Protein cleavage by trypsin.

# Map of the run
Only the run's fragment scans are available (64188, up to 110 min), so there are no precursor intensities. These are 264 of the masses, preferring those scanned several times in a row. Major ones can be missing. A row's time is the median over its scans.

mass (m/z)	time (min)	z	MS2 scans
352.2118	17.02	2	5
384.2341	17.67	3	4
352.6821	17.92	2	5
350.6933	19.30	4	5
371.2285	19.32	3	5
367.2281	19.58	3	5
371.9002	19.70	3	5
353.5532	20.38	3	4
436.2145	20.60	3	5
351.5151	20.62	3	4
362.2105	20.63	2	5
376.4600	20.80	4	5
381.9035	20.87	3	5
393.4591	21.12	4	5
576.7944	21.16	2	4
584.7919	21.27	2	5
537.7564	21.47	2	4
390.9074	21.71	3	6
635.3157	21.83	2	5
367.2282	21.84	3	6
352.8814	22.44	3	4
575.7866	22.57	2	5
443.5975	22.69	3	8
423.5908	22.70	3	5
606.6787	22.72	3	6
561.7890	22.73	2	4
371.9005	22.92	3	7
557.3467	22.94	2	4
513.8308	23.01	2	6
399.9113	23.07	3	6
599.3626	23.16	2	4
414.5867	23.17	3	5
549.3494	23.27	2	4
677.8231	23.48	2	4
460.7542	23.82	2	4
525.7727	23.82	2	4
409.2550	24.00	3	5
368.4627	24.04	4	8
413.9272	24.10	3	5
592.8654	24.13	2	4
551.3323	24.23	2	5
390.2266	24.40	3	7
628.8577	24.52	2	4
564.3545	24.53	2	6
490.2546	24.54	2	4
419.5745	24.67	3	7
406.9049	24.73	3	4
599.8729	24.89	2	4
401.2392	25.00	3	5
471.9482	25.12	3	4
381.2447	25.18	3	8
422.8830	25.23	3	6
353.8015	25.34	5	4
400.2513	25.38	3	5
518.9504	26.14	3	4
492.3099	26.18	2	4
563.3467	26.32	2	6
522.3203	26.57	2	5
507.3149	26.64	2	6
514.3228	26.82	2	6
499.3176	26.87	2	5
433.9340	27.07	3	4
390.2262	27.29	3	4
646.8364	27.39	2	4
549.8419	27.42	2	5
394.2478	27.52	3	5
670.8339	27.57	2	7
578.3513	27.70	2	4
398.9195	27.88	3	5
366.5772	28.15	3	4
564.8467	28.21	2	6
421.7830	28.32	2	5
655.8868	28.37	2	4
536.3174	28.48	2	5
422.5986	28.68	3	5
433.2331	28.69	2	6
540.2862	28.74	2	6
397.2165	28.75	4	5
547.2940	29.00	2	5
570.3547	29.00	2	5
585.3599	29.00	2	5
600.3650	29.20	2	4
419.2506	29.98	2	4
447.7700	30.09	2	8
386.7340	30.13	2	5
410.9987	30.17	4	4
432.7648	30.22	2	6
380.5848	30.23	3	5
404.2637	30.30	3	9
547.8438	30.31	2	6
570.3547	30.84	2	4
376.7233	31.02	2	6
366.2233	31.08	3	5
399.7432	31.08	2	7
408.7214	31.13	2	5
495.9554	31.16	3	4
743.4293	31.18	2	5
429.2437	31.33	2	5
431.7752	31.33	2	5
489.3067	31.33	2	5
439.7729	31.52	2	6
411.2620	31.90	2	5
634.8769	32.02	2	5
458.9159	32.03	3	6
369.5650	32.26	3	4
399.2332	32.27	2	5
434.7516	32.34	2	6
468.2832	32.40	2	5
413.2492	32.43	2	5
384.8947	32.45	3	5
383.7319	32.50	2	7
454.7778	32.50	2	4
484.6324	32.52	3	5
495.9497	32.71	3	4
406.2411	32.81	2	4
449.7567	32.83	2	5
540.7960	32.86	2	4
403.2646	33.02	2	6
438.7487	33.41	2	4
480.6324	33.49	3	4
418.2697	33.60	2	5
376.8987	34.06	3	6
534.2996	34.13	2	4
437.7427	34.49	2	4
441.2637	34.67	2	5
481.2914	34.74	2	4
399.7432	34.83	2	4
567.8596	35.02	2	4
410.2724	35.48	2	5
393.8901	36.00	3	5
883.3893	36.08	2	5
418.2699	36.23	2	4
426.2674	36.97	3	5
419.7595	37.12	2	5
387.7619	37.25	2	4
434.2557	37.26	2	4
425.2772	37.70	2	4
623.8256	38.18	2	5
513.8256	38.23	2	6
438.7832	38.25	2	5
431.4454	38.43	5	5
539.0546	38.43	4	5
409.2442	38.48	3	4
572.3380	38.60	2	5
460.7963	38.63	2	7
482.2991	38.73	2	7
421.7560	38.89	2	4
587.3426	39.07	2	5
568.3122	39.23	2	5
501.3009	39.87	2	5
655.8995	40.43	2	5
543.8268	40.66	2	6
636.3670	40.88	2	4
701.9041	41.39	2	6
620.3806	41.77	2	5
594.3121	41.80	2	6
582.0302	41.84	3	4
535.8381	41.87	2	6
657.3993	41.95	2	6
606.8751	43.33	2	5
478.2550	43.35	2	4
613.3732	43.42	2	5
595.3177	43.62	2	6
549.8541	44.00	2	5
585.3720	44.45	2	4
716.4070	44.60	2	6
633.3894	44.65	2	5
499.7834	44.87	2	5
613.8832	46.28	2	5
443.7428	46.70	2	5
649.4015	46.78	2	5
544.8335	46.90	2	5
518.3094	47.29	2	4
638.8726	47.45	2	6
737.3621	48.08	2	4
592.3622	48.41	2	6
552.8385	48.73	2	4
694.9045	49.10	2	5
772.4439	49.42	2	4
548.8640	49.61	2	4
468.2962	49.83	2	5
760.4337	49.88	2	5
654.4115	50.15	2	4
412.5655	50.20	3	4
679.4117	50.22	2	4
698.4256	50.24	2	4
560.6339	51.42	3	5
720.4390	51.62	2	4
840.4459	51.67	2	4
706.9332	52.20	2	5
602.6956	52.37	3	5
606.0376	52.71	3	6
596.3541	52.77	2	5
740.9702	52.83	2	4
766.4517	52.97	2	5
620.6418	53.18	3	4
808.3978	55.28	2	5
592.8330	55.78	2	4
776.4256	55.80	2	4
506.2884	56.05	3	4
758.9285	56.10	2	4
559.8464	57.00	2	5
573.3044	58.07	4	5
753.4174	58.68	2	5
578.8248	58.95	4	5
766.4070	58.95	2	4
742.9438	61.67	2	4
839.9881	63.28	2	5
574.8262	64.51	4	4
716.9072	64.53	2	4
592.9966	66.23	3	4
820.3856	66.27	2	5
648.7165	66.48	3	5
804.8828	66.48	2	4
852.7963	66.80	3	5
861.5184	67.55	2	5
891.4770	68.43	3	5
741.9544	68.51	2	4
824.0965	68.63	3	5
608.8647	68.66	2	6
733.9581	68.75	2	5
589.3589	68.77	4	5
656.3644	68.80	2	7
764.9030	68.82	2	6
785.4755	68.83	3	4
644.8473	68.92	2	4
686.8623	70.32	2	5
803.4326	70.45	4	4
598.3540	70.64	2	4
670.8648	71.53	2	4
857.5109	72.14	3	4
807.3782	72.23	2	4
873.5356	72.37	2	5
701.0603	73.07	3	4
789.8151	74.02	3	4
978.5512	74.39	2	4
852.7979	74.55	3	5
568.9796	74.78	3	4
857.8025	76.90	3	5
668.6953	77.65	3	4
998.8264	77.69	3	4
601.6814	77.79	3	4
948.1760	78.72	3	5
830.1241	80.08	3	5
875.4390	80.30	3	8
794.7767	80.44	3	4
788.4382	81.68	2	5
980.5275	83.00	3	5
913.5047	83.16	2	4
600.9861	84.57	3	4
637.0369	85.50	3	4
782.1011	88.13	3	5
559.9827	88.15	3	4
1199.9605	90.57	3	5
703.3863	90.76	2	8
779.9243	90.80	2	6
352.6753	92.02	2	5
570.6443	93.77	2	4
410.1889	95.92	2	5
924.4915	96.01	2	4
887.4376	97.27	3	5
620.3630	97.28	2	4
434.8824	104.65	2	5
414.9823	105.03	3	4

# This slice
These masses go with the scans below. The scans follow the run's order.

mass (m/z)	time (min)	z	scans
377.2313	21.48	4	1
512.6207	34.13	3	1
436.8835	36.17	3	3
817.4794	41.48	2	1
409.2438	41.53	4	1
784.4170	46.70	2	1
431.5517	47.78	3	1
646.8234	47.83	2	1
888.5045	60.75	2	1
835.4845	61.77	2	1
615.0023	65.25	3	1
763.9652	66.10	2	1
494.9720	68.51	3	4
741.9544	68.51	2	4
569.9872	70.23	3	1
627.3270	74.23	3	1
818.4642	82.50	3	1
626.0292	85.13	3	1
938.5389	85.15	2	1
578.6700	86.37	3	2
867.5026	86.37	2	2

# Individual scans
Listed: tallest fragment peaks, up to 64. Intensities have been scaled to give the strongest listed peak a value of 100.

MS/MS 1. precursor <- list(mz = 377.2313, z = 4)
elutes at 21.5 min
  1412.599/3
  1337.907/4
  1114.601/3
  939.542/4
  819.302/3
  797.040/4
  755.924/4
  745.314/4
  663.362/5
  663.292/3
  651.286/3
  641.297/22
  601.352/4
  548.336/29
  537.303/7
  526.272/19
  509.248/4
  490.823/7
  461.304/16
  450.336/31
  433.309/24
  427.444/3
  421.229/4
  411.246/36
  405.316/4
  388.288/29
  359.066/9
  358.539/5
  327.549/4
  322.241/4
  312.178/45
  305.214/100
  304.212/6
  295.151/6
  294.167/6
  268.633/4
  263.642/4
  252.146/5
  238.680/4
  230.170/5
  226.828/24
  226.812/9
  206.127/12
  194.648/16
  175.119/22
Peptide: [TMTpro]-KK[TMTpro]DDVHR (confidence 0.85) / K[TMTpro]K[TMTpro]DDVHR (confidence 0.10)
Annotated peaks for the leading candidate: tag ion (305.214), y2 (312.178), y3 (411.246), b4++ (548.336), b1 (433.309), y1 (175.119), y5 (641.297), y4 (526.272), y3++ (206.127), b3++ (490.823), y6++ (537.303), y2-NH3 (295.151), y2-H2O (294.167), internal K[TMTpro]DD (663.362), y6+++ (358.539), y4-NH3 (509.248), a1 (405.316), b3+++ (327.549), y4++ (263.642)

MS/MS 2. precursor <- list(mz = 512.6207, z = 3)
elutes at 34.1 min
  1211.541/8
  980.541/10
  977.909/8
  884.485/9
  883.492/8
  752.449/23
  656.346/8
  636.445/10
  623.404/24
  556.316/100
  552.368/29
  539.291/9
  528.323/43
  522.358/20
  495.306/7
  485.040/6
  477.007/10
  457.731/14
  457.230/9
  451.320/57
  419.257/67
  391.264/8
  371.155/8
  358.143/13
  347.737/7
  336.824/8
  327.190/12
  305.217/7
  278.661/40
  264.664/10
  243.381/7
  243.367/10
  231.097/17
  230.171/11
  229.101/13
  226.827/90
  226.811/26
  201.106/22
Peptide: [TMTpro]-NHPMEATK[TMTpro] (confidence 0.99)
Annotated peaks: b2 (556.316), b1 (419.257), y1 (451.320), a2 (528.323), b2++ (278.661), y2 (552.368), y3 (623.404), y4 (752.449), internal PM-CO (201.106), internal PME (358.143), internal PM (229.101), b3++ (327.190), y6 (980.541), b2-NH3 (539.291), b5++ (457.230), y5 (883.492), a1 (391.264), tag ion (305.217)

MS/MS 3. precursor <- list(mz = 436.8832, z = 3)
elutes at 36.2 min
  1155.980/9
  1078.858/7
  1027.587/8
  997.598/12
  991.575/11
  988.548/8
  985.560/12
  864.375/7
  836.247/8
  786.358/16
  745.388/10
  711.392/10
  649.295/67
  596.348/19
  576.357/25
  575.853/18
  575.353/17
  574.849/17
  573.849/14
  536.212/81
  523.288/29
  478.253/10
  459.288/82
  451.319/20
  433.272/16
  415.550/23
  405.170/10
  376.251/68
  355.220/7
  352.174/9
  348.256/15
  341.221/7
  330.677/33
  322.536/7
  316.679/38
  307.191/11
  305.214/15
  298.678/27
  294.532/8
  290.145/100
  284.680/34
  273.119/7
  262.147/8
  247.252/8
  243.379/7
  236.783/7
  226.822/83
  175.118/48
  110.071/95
Peptide: [TMTpro]-AM[Oxidation]HLMDDR (confidence 0.99)
Annotated peaks: y2 (290.145), immonium H (110.071), b2-CH4SO (459.288), y4 (536.212), b1 (376.251), y5 (649.295), y1 (175.118), b3++ (330.677), b2 (523.288), prec-CH4SO+++ (415.550), b3-CH4SO (596.348), y6 (786.358), a1 (348.256), tag ion (305.214), y3 (405.170), y2-NH3 (273.119)

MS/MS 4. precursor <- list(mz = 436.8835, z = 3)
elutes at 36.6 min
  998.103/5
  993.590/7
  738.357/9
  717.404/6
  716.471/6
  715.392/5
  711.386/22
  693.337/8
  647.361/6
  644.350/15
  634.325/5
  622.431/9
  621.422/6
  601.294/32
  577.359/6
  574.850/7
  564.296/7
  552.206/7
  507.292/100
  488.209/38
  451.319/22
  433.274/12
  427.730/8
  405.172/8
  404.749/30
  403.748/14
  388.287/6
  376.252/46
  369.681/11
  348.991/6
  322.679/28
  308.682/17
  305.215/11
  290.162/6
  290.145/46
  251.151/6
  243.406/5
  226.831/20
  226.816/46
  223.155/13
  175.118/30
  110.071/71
The same precursor as scan 3 and at about the same time. A modification may sit on another residue here, which would move the fragments between the two sites. Recurring here: scan 3's b1, y1, y2 and y3.
Peptide: [TMTpro]-AMHLM[Oxidation]DDR (confidence 0.99)
Annotated peaks: b2 (507.292), immonium H (110.071), y2 (290.145), b1 (376.252), y4-CH4SO (488.209), y5-CH4SO (601.294), y1 (175.118), b3++ (322.679), b3 (644.350), internal HL-CO (223.155), tag ion (305.215), y3 (405.172), y4 (552.206), internal HL (251.151)

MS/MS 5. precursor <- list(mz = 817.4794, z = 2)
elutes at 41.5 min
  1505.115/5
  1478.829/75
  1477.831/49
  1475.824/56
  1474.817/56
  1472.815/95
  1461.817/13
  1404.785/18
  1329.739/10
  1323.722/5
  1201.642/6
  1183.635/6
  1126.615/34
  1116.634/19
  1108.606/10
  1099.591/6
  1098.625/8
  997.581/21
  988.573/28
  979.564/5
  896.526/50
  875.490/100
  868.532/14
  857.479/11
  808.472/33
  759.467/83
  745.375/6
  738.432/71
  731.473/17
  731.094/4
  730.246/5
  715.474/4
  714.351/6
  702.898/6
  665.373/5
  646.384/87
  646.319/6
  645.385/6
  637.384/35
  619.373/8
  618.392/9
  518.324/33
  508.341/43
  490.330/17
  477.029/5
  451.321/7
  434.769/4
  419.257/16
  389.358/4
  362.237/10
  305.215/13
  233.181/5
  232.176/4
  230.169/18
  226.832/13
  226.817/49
Peptide: [TMTpro]-GGVQIHTEGK[TMTpro] (confidence 0.99)
Annotated peaks: y5 (875.490), b4 (646.384), b5 (759.467), y4 (738.432), b6 (896.526), y2 (508.341), y3 (637.384), b8 (1126.615), b3 (518.324), prec-H2O++ (808.472), y6 (988.573), b7 (997.581), y7 (1116.634), a5 (731.473), a3 (490.330), b2 (419.257), a6 (868.532), tag ion (305.215), y5-H2O (857.479), b1 (362.237), b8-H2O (1108.606), a4 (618.392), y7-H2O (1098.625), y3-H2O (619.373), y1 (451.321), b9 (1183.635), b7-H2O (979.564)

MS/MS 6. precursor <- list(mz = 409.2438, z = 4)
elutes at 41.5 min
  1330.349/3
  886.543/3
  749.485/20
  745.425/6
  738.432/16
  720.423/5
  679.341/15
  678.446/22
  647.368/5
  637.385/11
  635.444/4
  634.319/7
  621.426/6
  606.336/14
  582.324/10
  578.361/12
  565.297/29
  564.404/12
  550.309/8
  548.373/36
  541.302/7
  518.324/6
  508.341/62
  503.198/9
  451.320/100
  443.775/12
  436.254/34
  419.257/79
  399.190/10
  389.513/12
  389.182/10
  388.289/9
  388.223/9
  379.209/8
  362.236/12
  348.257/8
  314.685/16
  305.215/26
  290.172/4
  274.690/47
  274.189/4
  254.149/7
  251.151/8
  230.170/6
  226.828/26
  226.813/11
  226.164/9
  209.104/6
Same neutral mass as scan 5, at another charge and at about the same time. The peaks in common include scan 5's b1, b2, b3, y1, y2, y3 and y4.
Peptide: [TMTpro]-GGVQIHTEGK[TMTpro] (confidence 0.99)
Annotated peaks: y1 (451.320), b2 (419.257), y2 (508.341), tag ion (305.215), y4 (738.432), b1 (362.236), y3 (637.385), y1++ (226.164), internal QIH (379.209), y7-NH3++ (550.309), b3 (518.324), y4-H2O (720.423)

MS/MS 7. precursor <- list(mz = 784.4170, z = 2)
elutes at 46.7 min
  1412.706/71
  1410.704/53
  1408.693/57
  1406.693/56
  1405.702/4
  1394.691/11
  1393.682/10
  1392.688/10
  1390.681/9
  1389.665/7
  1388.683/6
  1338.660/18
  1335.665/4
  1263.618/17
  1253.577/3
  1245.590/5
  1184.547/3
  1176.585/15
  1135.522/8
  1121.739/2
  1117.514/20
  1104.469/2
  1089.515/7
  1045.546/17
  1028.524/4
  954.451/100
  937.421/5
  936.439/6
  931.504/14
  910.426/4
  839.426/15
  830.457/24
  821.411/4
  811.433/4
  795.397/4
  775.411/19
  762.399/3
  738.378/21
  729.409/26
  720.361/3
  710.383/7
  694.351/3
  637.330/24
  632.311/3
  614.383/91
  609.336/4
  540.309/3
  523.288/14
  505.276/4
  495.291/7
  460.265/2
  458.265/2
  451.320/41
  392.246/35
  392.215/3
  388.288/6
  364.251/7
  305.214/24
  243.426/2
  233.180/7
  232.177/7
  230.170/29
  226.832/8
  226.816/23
Peptide: [TMTpro]-SMNTTDYK[TMTpro] (confidence 0.99)
Annotated peaks: b6 (954.451), y2 (614.383), y1 (451.320), b1 (392.246), y3 (729.409), b3 (637.330), tag ion (305.214), y4 (830.457), b4 (738.378), b7 (1117.514), prec-H2O++ (775.411), y6 (1045.546), y7 (1176.585), b5 (839.426), y5 (931.504), b2 (523.288), a1 (364.251), a2 (495.291), a7 (1089.515), a4 (710.383), b6-H2O (936.439), b6-NH3 (937.421), a3 (609.336), a5 (811.433), y6-NH3 (1028.524), b2-H2O (505.276), b5-H2O (821.411), b4-H2O (720.361)

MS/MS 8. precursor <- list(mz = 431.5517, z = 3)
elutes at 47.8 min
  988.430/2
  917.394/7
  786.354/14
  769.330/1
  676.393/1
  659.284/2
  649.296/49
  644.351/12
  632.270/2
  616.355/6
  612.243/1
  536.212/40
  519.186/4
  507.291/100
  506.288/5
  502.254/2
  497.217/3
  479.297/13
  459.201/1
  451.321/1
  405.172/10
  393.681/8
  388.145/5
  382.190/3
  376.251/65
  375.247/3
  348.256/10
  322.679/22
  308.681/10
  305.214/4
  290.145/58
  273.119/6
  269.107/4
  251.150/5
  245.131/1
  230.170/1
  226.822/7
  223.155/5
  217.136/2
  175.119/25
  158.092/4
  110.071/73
Compared with scan 3, this peptide measures about 15.99 Da lighter. Shared peaks include that scan's b1, y1, y2, y3, y4, y5 and y6. Moved by the same mass, divided by the ion's charge: scan 3's b2 to 507.291, b3++ to 322.679.
Peptide: [TMTpro]-AMHLMDDR (confidence 0.99)
Annotated peaks: b2 (507.291), immonium H (110.071), b1 (376.251), y2 (290.145), y5 (649.296), y4 (536.212), y1 (175.119), b3++ (322.679), y6 (786.354), a2 (479.297), b3 (644.351), y3 (405.172), a1 (348.256), y6++ (393.681), y7 (917.394), a3 (616.355), y2-NH3 (273.119), y3-NH3 (388.145), internal HL (251.150), internal HL-CO (223.155), tag ion (305.214), y1-NH3 (158.092), y4-NH3 (519.186), internal MH (269.107), internal HLMD (497.217), internal MHL (382.190), b6++ (502.254), internal LM-CO (217.136), y5-NH3 (632.270), internal LM (245.131), y7++ (459.201), y6-NH3 (769.330)

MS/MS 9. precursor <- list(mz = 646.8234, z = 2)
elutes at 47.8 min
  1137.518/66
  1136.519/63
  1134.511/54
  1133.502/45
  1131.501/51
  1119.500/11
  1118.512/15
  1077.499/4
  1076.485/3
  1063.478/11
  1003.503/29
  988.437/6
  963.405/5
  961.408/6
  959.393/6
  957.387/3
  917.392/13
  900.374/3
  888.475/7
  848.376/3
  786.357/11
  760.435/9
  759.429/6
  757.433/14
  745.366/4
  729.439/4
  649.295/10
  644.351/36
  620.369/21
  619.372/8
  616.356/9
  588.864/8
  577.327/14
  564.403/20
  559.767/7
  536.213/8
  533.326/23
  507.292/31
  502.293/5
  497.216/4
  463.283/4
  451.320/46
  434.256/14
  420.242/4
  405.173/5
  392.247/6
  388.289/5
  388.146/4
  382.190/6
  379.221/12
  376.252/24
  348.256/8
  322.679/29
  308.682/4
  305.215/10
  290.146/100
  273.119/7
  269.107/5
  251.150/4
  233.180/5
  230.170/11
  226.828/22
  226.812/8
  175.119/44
Same neutral mass as scan 8, at another charge and at about the same time. The peaks in common include scan 8's b3, y1, y2, y3, y4, y5, y6 and y7.
Peptide: [TMTpro]-AMHLMDDR (confidence 0.99)
Annotated peaks: y2 (290.146), y1 (175.119), b3 (644.351), b2 (507.292), b6 (1003.503), b1 (376.252), b4 (757.433), y7 (917.392), b4++ (379.221), y6 (786.357), y5 (649.295), tag ion (305.215), a3 (616.356), y4 (536.213), a1 (348.256), b5 (888.475), y2-NH3 (273.119), b7++ (559.767), internal MHL (382.190), y3 (405.173), y3-NH3 (388.146), internal HLMD (497.216), a4 (729.439), y7-NH3 (900.374)

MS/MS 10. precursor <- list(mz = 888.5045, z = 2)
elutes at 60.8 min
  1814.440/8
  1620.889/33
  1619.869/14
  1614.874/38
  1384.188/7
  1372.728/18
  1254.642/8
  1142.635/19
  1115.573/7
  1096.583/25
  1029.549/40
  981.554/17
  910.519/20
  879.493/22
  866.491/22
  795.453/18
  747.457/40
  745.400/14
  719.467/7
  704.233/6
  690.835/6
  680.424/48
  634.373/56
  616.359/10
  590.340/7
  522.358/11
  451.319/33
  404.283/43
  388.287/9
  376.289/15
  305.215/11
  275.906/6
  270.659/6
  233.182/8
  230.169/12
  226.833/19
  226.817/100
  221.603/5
Peptide: [TMTpro]-VTEIYADGTAK[TMTpro] (confidence 0.99)
Annotated peaks: b3 (634.373), y4 (680.424), b1 (404.283), y7 (1029.549), b4 (747.457), y1 (451.319), b7 (1096.583), y6 (866.491), prec-H2O++ (879.493), b5 (910.519), y8 (1142.635), y10 (1372.728), y5 (795.453), b6 (981.554), a1 (376.289), y2 (522.358), tag ion (305.215), b3-H2O (616.359), b9 (1254.642)

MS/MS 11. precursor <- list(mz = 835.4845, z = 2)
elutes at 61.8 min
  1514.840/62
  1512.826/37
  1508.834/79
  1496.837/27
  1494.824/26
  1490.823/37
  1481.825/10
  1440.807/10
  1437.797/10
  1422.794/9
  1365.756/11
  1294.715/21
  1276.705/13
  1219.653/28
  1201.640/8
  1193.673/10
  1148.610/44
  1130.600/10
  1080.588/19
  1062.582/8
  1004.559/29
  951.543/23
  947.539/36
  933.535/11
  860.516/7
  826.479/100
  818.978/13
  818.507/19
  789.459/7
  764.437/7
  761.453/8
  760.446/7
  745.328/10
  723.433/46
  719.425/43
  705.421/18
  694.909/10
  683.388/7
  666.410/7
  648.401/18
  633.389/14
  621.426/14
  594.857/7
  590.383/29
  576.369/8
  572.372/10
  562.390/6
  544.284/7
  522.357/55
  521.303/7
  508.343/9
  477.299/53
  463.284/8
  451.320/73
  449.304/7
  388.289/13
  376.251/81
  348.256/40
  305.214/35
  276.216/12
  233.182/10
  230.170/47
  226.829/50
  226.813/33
Peptide: [TMTpro]-ELTAGEVASGK[TMTpro] (confidence 0.55) / something else (confidence 0.45)
Annotated peaks: prec-H2O++ (826.479), y1 (451.320), b4 (719.425), tag ion (305.214), b7 (1004.559), b10 (1219.653), y7 (951.543), y4-H2O (648.401), y7-H2O (933.535), y2 (508.343), b10-H2O (1201.640), y4 (666.410)

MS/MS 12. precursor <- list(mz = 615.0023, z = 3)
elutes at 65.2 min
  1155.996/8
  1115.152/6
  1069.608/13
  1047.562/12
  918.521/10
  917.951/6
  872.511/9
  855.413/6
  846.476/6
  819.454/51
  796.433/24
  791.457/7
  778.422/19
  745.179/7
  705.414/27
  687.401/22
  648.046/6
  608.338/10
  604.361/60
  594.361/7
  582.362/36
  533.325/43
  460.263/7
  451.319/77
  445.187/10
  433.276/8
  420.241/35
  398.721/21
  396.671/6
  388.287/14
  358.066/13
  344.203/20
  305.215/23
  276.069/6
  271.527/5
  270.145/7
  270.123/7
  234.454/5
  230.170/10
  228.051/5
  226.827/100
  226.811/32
Peptide: none found

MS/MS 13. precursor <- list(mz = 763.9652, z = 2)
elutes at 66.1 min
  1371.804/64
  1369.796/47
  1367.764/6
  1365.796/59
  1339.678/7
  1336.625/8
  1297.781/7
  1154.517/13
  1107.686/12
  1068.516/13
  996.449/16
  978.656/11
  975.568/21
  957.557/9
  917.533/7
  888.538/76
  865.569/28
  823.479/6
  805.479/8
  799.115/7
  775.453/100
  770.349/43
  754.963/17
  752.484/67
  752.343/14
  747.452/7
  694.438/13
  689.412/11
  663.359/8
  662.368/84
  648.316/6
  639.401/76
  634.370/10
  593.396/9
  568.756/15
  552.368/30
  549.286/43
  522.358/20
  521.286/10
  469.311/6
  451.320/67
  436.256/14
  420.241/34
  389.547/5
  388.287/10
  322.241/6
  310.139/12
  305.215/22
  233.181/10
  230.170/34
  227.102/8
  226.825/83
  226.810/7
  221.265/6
Peptide: [TMTpro]-DELIISTK[TMTpro] (confidence 0.99)
Annotated peaks: b4 (775.453), b3 (662.368), y3 (639.401), b5 (888.538), y1 (451.320), y4 (752.484), b2 (549.286), b1 (420.241), y2 (552.368), y5 (865.569), tag ion (305.215), b6 (975.568), prec-H2O++ (754.963), y7 (1107.686), y6 (978.656), a3 (634.370), a2 (521.286), b6-H2O (957.557)

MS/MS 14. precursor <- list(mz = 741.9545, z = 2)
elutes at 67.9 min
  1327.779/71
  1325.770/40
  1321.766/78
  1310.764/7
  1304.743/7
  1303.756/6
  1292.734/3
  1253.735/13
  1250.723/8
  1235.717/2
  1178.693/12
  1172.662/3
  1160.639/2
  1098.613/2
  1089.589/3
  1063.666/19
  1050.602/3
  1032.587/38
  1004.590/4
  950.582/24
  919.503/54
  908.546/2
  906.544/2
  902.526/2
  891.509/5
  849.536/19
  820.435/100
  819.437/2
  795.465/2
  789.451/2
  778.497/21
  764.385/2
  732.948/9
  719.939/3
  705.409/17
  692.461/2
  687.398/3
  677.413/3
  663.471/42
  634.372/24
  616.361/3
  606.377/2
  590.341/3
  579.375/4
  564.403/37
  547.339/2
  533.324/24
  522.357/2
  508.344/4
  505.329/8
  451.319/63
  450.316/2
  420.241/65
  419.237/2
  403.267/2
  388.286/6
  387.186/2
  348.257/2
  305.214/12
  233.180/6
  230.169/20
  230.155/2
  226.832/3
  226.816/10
Peptide: [TMTpro]-DITADVLK[TMTpro] (confidence 0.99)
Annotated peaks: b5 (820.435), b1 (420.241), y1 (451.319), b6 (919.503), y3 (663.471), b7 (1032.587), y2 (564.403), b3 (634.372), y6 (950.582), b2 (533.324), y4 (778.497), y7 (1063.666), y5 (849.536), b4 (705.409), tag ion (305.214), prec-H2O++ (732.948), a2 (505.329), a6 (891.509), a7 (1004.590), b4-H2O (687.398), b3-H2O (616.361), a4 (677.413), internal TADV (387.186), a3 (606.377)

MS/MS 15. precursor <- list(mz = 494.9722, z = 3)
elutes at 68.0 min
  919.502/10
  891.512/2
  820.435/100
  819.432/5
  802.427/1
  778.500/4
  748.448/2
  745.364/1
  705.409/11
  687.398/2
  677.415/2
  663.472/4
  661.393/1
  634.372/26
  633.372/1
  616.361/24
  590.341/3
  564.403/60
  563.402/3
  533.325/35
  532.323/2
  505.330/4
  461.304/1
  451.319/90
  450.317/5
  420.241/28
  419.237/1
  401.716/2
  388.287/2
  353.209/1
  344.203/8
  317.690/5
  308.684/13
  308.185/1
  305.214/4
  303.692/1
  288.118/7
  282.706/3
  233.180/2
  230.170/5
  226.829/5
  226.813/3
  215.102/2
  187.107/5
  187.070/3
The same neutral mass as scan 14, in a different charge state and at about the same time. Recurring here: scan 14's b3, b4, b5, b6, y1, y2, y3 and y4.
Peptide: [TMTpro]-DITADVLK[TMTpro] (confidence 0.99)
Annotated peaks: b5 (820.435), y1 (451.319), y2 (564.403), b2 (533.325), b1 (420.241), b3 (634.372), b3-H2O (616.361), b4 (705.409), b6 (919.502), internal TAD (288.118), internal DV-CO (187.107), y3 (663.472), y4 (778.500), tag ion (305.214), a2 (505.330), internal AD (187.070), y2++ (282.706), a4 (677.415), a6 (891.512), b4-H2O (687.398), internal DV (215.102), b5-H2O (802.427)

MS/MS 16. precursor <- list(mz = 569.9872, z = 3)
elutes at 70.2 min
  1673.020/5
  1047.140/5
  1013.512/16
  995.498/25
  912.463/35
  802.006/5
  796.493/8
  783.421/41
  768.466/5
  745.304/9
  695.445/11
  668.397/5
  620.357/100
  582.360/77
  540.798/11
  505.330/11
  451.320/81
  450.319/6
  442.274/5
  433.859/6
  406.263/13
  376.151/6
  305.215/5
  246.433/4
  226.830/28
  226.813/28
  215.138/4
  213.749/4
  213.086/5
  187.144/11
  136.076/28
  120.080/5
Peptide: [TMTpro]-TVDYETLMK[TMTpro] (confidence 0.99)
Annotated peaks: b3 (620.357), y1 (451.320), y2 (582.360), b4 (783.421), b5 (912.463), immonium Y (136.076), b6-H2O (995.498), b6 (1013.512), b1 (406.263), internal TL-CO (187.144), b2 (505.330), y3 (695.445), y4 (796.493), tag ion (305.215), internal TL (215.138)

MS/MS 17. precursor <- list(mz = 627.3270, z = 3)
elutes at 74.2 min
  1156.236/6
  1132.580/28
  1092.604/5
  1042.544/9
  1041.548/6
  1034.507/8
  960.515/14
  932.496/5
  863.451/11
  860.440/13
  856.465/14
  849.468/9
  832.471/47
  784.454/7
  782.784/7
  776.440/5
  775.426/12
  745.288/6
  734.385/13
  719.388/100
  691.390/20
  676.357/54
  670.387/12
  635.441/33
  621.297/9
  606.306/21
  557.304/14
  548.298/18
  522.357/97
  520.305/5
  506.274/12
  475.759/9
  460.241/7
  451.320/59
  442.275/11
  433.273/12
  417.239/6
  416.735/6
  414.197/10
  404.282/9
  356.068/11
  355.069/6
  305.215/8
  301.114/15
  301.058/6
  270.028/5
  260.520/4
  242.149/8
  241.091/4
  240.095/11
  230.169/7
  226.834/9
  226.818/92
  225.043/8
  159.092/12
Peptide: [TMTpro]-QDAGVGQWIDLM[Oxidation]AR (confidence 0.99)
Annotated peaks: b4 (676.357), b2 (548.298), y5-CH4SO (557.304), y7-CH4SO (856.465), y6 (734.385), y6-CH4SO (670.387), y4 (506.274), immonium W (159.092), b5 (775.426), b1 (433.273), y4-CH4SO (442.275), y5 (621.297), tag ion (305.215), y9-CH4SO (1041.548), a2 (520.305)

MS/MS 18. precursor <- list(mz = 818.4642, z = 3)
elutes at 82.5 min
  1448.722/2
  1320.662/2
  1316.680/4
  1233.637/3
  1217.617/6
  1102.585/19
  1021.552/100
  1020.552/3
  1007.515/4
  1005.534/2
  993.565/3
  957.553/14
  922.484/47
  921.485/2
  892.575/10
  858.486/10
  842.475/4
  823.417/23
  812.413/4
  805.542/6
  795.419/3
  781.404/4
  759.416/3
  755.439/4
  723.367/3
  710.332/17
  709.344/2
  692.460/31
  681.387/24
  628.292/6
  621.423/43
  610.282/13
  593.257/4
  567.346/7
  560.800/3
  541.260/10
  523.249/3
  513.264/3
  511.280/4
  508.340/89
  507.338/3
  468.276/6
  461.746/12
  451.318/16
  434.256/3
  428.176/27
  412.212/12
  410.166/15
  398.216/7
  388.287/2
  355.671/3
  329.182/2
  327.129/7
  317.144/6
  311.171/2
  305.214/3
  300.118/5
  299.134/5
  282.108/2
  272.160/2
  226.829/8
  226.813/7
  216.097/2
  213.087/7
Peptide: [TMTpro]-EM[Oxidation]EIVVPDSQLSLAIGK[TMTpro] (confidence 0.99)
Annotated peaks: b6 (1021.552), y2 (508.340), b5 (922.484), y3 (621.423), y4 (692.460), internal PDSQ (428.176), b4 (823.417), b3 (710.332), y1 (451.318), b6-CH4SO (957.553), y6 (892.575), b5-CH4SO (858.486), internal PDSQL (541.260), internal PD (213.087), y5 (805.542), internal PDSQLS (628.292), internal PDS (300.118), tag ion (305.214), b1 (434.256), a4 (795.419), b4-CH4SO (759.416), b8 (1233.637), internal SQL (329.182), internal SQL-H2O (311.171), internal SQ (216.097), b9 (1320.662), internal PDS-H2O (282.108), b10 (1448.722), internal SLA (272.160)

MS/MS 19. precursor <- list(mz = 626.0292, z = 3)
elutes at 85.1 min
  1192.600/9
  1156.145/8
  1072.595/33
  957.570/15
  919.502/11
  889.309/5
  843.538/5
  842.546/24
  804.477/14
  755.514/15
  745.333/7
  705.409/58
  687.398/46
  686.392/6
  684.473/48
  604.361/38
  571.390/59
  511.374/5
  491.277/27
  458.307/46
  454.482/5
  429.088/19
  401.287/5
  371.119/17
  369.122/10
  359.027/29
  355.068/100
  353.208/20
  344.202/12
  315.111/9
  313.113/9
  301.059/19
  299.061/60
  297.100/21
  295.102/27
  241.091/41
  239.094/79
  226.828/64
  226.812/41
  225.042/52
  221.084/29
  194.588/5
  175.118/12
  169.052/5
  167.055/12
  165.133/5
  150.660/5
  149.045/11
Peptide: [TMTpro]-GELTVDDSAIIGIIR (confidence 0.99)
Annotated peaks: y5 (571.390), b4 (705.409), y6 (684.473), b4-H2O (687.398), y4 (458.307), b3 (604.361), y10 (1072.595), b2 (491.277), y8 (842.546), y9 (957.570), y7 (755.514), b5 (804.477), y1 (175.118), b6 (919.502), b9 (1192.600), y3 (401.287)

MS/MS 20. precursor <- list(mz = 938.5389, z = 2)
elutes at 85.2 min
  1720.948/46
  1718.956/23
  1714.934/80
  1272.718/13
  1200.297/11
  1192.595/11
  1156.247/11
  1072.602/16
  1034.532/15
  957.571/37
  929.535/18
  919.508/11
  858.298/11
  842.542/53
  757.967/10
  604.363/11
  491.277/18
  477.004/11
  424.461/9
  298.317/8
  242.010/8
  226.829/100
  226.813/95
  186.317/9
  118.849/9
The same neutral mass as scan 19, at another charge and at about the same time. Shared peaks include that scan's b2, b3, b6, b9, y8, y9 and y10.
Peptide: [TMTpro]-GELTVDDSAIIGIIR (confidence 0.90)
Annotated peaks: y8 (842.542), y9 (957.571), prec-H2O++ (929.535), b2 (491.277), y10 (1072.602), b7 (1034.532), y12 (1272.718), b6 (919.508), b3 (604.363), b9 (1192.595)

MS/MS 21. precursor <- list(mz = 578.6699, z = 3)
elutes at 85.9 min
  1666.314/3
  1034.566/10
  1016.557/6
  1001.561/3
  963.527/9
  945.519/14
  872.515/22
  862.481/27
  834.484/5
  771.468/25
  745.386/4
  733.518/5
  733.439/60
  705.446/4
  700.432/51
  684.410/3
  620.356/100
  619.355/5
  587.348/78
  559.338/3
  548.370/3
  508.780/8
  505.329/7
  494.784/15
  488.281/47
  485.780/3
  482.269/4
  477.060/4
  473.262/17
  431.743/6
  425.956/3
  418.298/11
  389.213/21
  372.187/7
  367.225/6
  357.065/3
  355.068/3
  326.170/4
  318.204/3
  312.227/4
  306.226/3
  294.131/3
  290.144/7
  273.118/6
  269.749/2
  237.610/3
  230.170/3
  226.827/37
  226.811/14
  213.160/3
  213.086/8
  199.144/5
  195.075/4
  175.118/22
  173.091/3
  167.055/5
Peptide: [TMTpro]-LSDLETAIVVVDR (confidence 0.99)
Annotated peaks: b3 (620.356), y5 (587.348), b4 (733.439), y6 (700.432), y4 (488.281), b5 (862.481), y7 (771.468), y1 (175.118), y8 (872.515), y3 (389.213), b6-H2O (945.519), b1 (418.298), b7 (1034.566), b6 (963.527), b2 (505.329), y3-NH3 (372.187), y2 (290.144), b7-H2O (1016.557), y2-NH3 (273.118), a5 (834.484), internal VV (199.144), internal IVV (312.227), a4 (705.446), internal TA (173.091), internal IV (213.160), y9 (1001.561)

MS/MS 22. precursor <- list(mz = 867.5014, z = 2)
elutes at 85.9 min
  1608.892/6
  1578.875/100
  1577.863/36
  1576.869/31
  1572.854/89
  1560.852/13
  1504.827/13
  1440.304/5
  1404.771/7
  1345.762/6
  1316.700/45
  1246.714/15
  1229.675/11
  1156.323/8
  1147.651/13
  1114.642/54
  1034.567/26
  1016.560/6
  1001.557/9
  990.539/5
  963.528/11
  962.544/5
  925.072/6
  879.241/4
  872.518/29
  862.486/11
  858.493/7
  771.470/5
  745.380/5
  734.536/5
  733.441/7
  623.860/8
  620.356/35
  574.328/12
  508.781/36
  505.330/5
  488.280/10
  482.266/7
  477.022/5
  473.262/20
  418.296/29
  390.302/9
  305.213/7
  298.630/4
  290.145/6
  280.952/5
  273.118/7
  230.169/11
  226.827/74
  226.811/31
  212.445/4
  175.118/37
The same neutral mass as scan 21, in a different charge state and at about the same time. The peaks in common include that scan's b6, b7, y1, y2, y4, y7, y8 and y9.
Peptide: [TMTpro]-LSDLETAIVVVDR (confidence 0.99)
Annotated peaks: y10 (1114.642), y12 (1316.700), y1 (175.118), b3 (620.356), b1 (418.296), y8 (872.518), b7 (1034.567), b9 (1246.714), b8 (1147.651), y11 (1229.675), b6 (963.528), b5 (862.486), y4 (488.280), y9 (1001.557), a1 (390.302), prec-H2O++ (858.493), y2-NH3 (273.118), tag ion (305.213), b4 (733.441), y2 (290.145), b7-H2O (1016.560), y7 (771.470), b2 (505.330)

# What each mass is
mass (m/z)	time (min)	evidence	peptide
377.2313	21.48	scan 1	[TMTpro]-KK[TMTpro]DDVHR (site uncertain)
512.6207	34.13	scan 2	[TMTpro]-NHPMEATK[TMTpro]
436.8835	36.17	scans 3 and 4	[TMTpro]-AMHLM[Oxidation]DDR
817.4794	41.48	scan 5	[TMTpro]-GGVQIHTEGK[TMTpro]
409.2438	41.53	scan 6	[TMTpro]-GGVQIHTEGK[TMTpro]
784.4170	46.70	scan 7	[TMTpro]-SMNTTDYK[TMTpro]
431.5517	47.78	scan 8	[TMTpro]-AMHLMDDR
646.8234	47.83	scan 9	[TMTpro]-AMHLMDDR
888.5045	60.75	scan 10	[TMTpro]-VTEIYADGTAK[TMTpro]
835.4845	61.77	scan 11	[TMTpro]-ELTAGEVASGK[TMTpro] (uncertain)
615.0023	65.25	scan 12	not assigned
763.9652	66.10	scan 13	[TMTpro]-DELIISTK[TMTpro]
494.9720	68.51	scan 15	[TMTpro]-DITADVLK[TMTpro]
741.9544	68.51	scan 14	[TMTpro]-DITADVLK[TMTpro]
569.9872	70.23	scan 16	[TMTpro]-TVDYETLMK[TMTpro]
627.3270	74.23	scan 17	[TMTpro]-QDAGVGQWIDLM[Oxidation]AR
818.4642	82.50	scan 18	[TMTpro]-EM[Oxidation]EIVVPDSQLSLAIGK[TMTpro]
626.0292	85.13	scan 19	[TMTpro]-GELTVDDSAIIGIIR
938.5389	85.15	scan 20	[TMTpro]-GELTVDDSAIIGIIR
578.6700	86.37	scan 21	[TMTpro]-LSDLETAIVVVDR
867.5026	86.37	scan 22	[TMTpro]-LSDLETAIVVVDR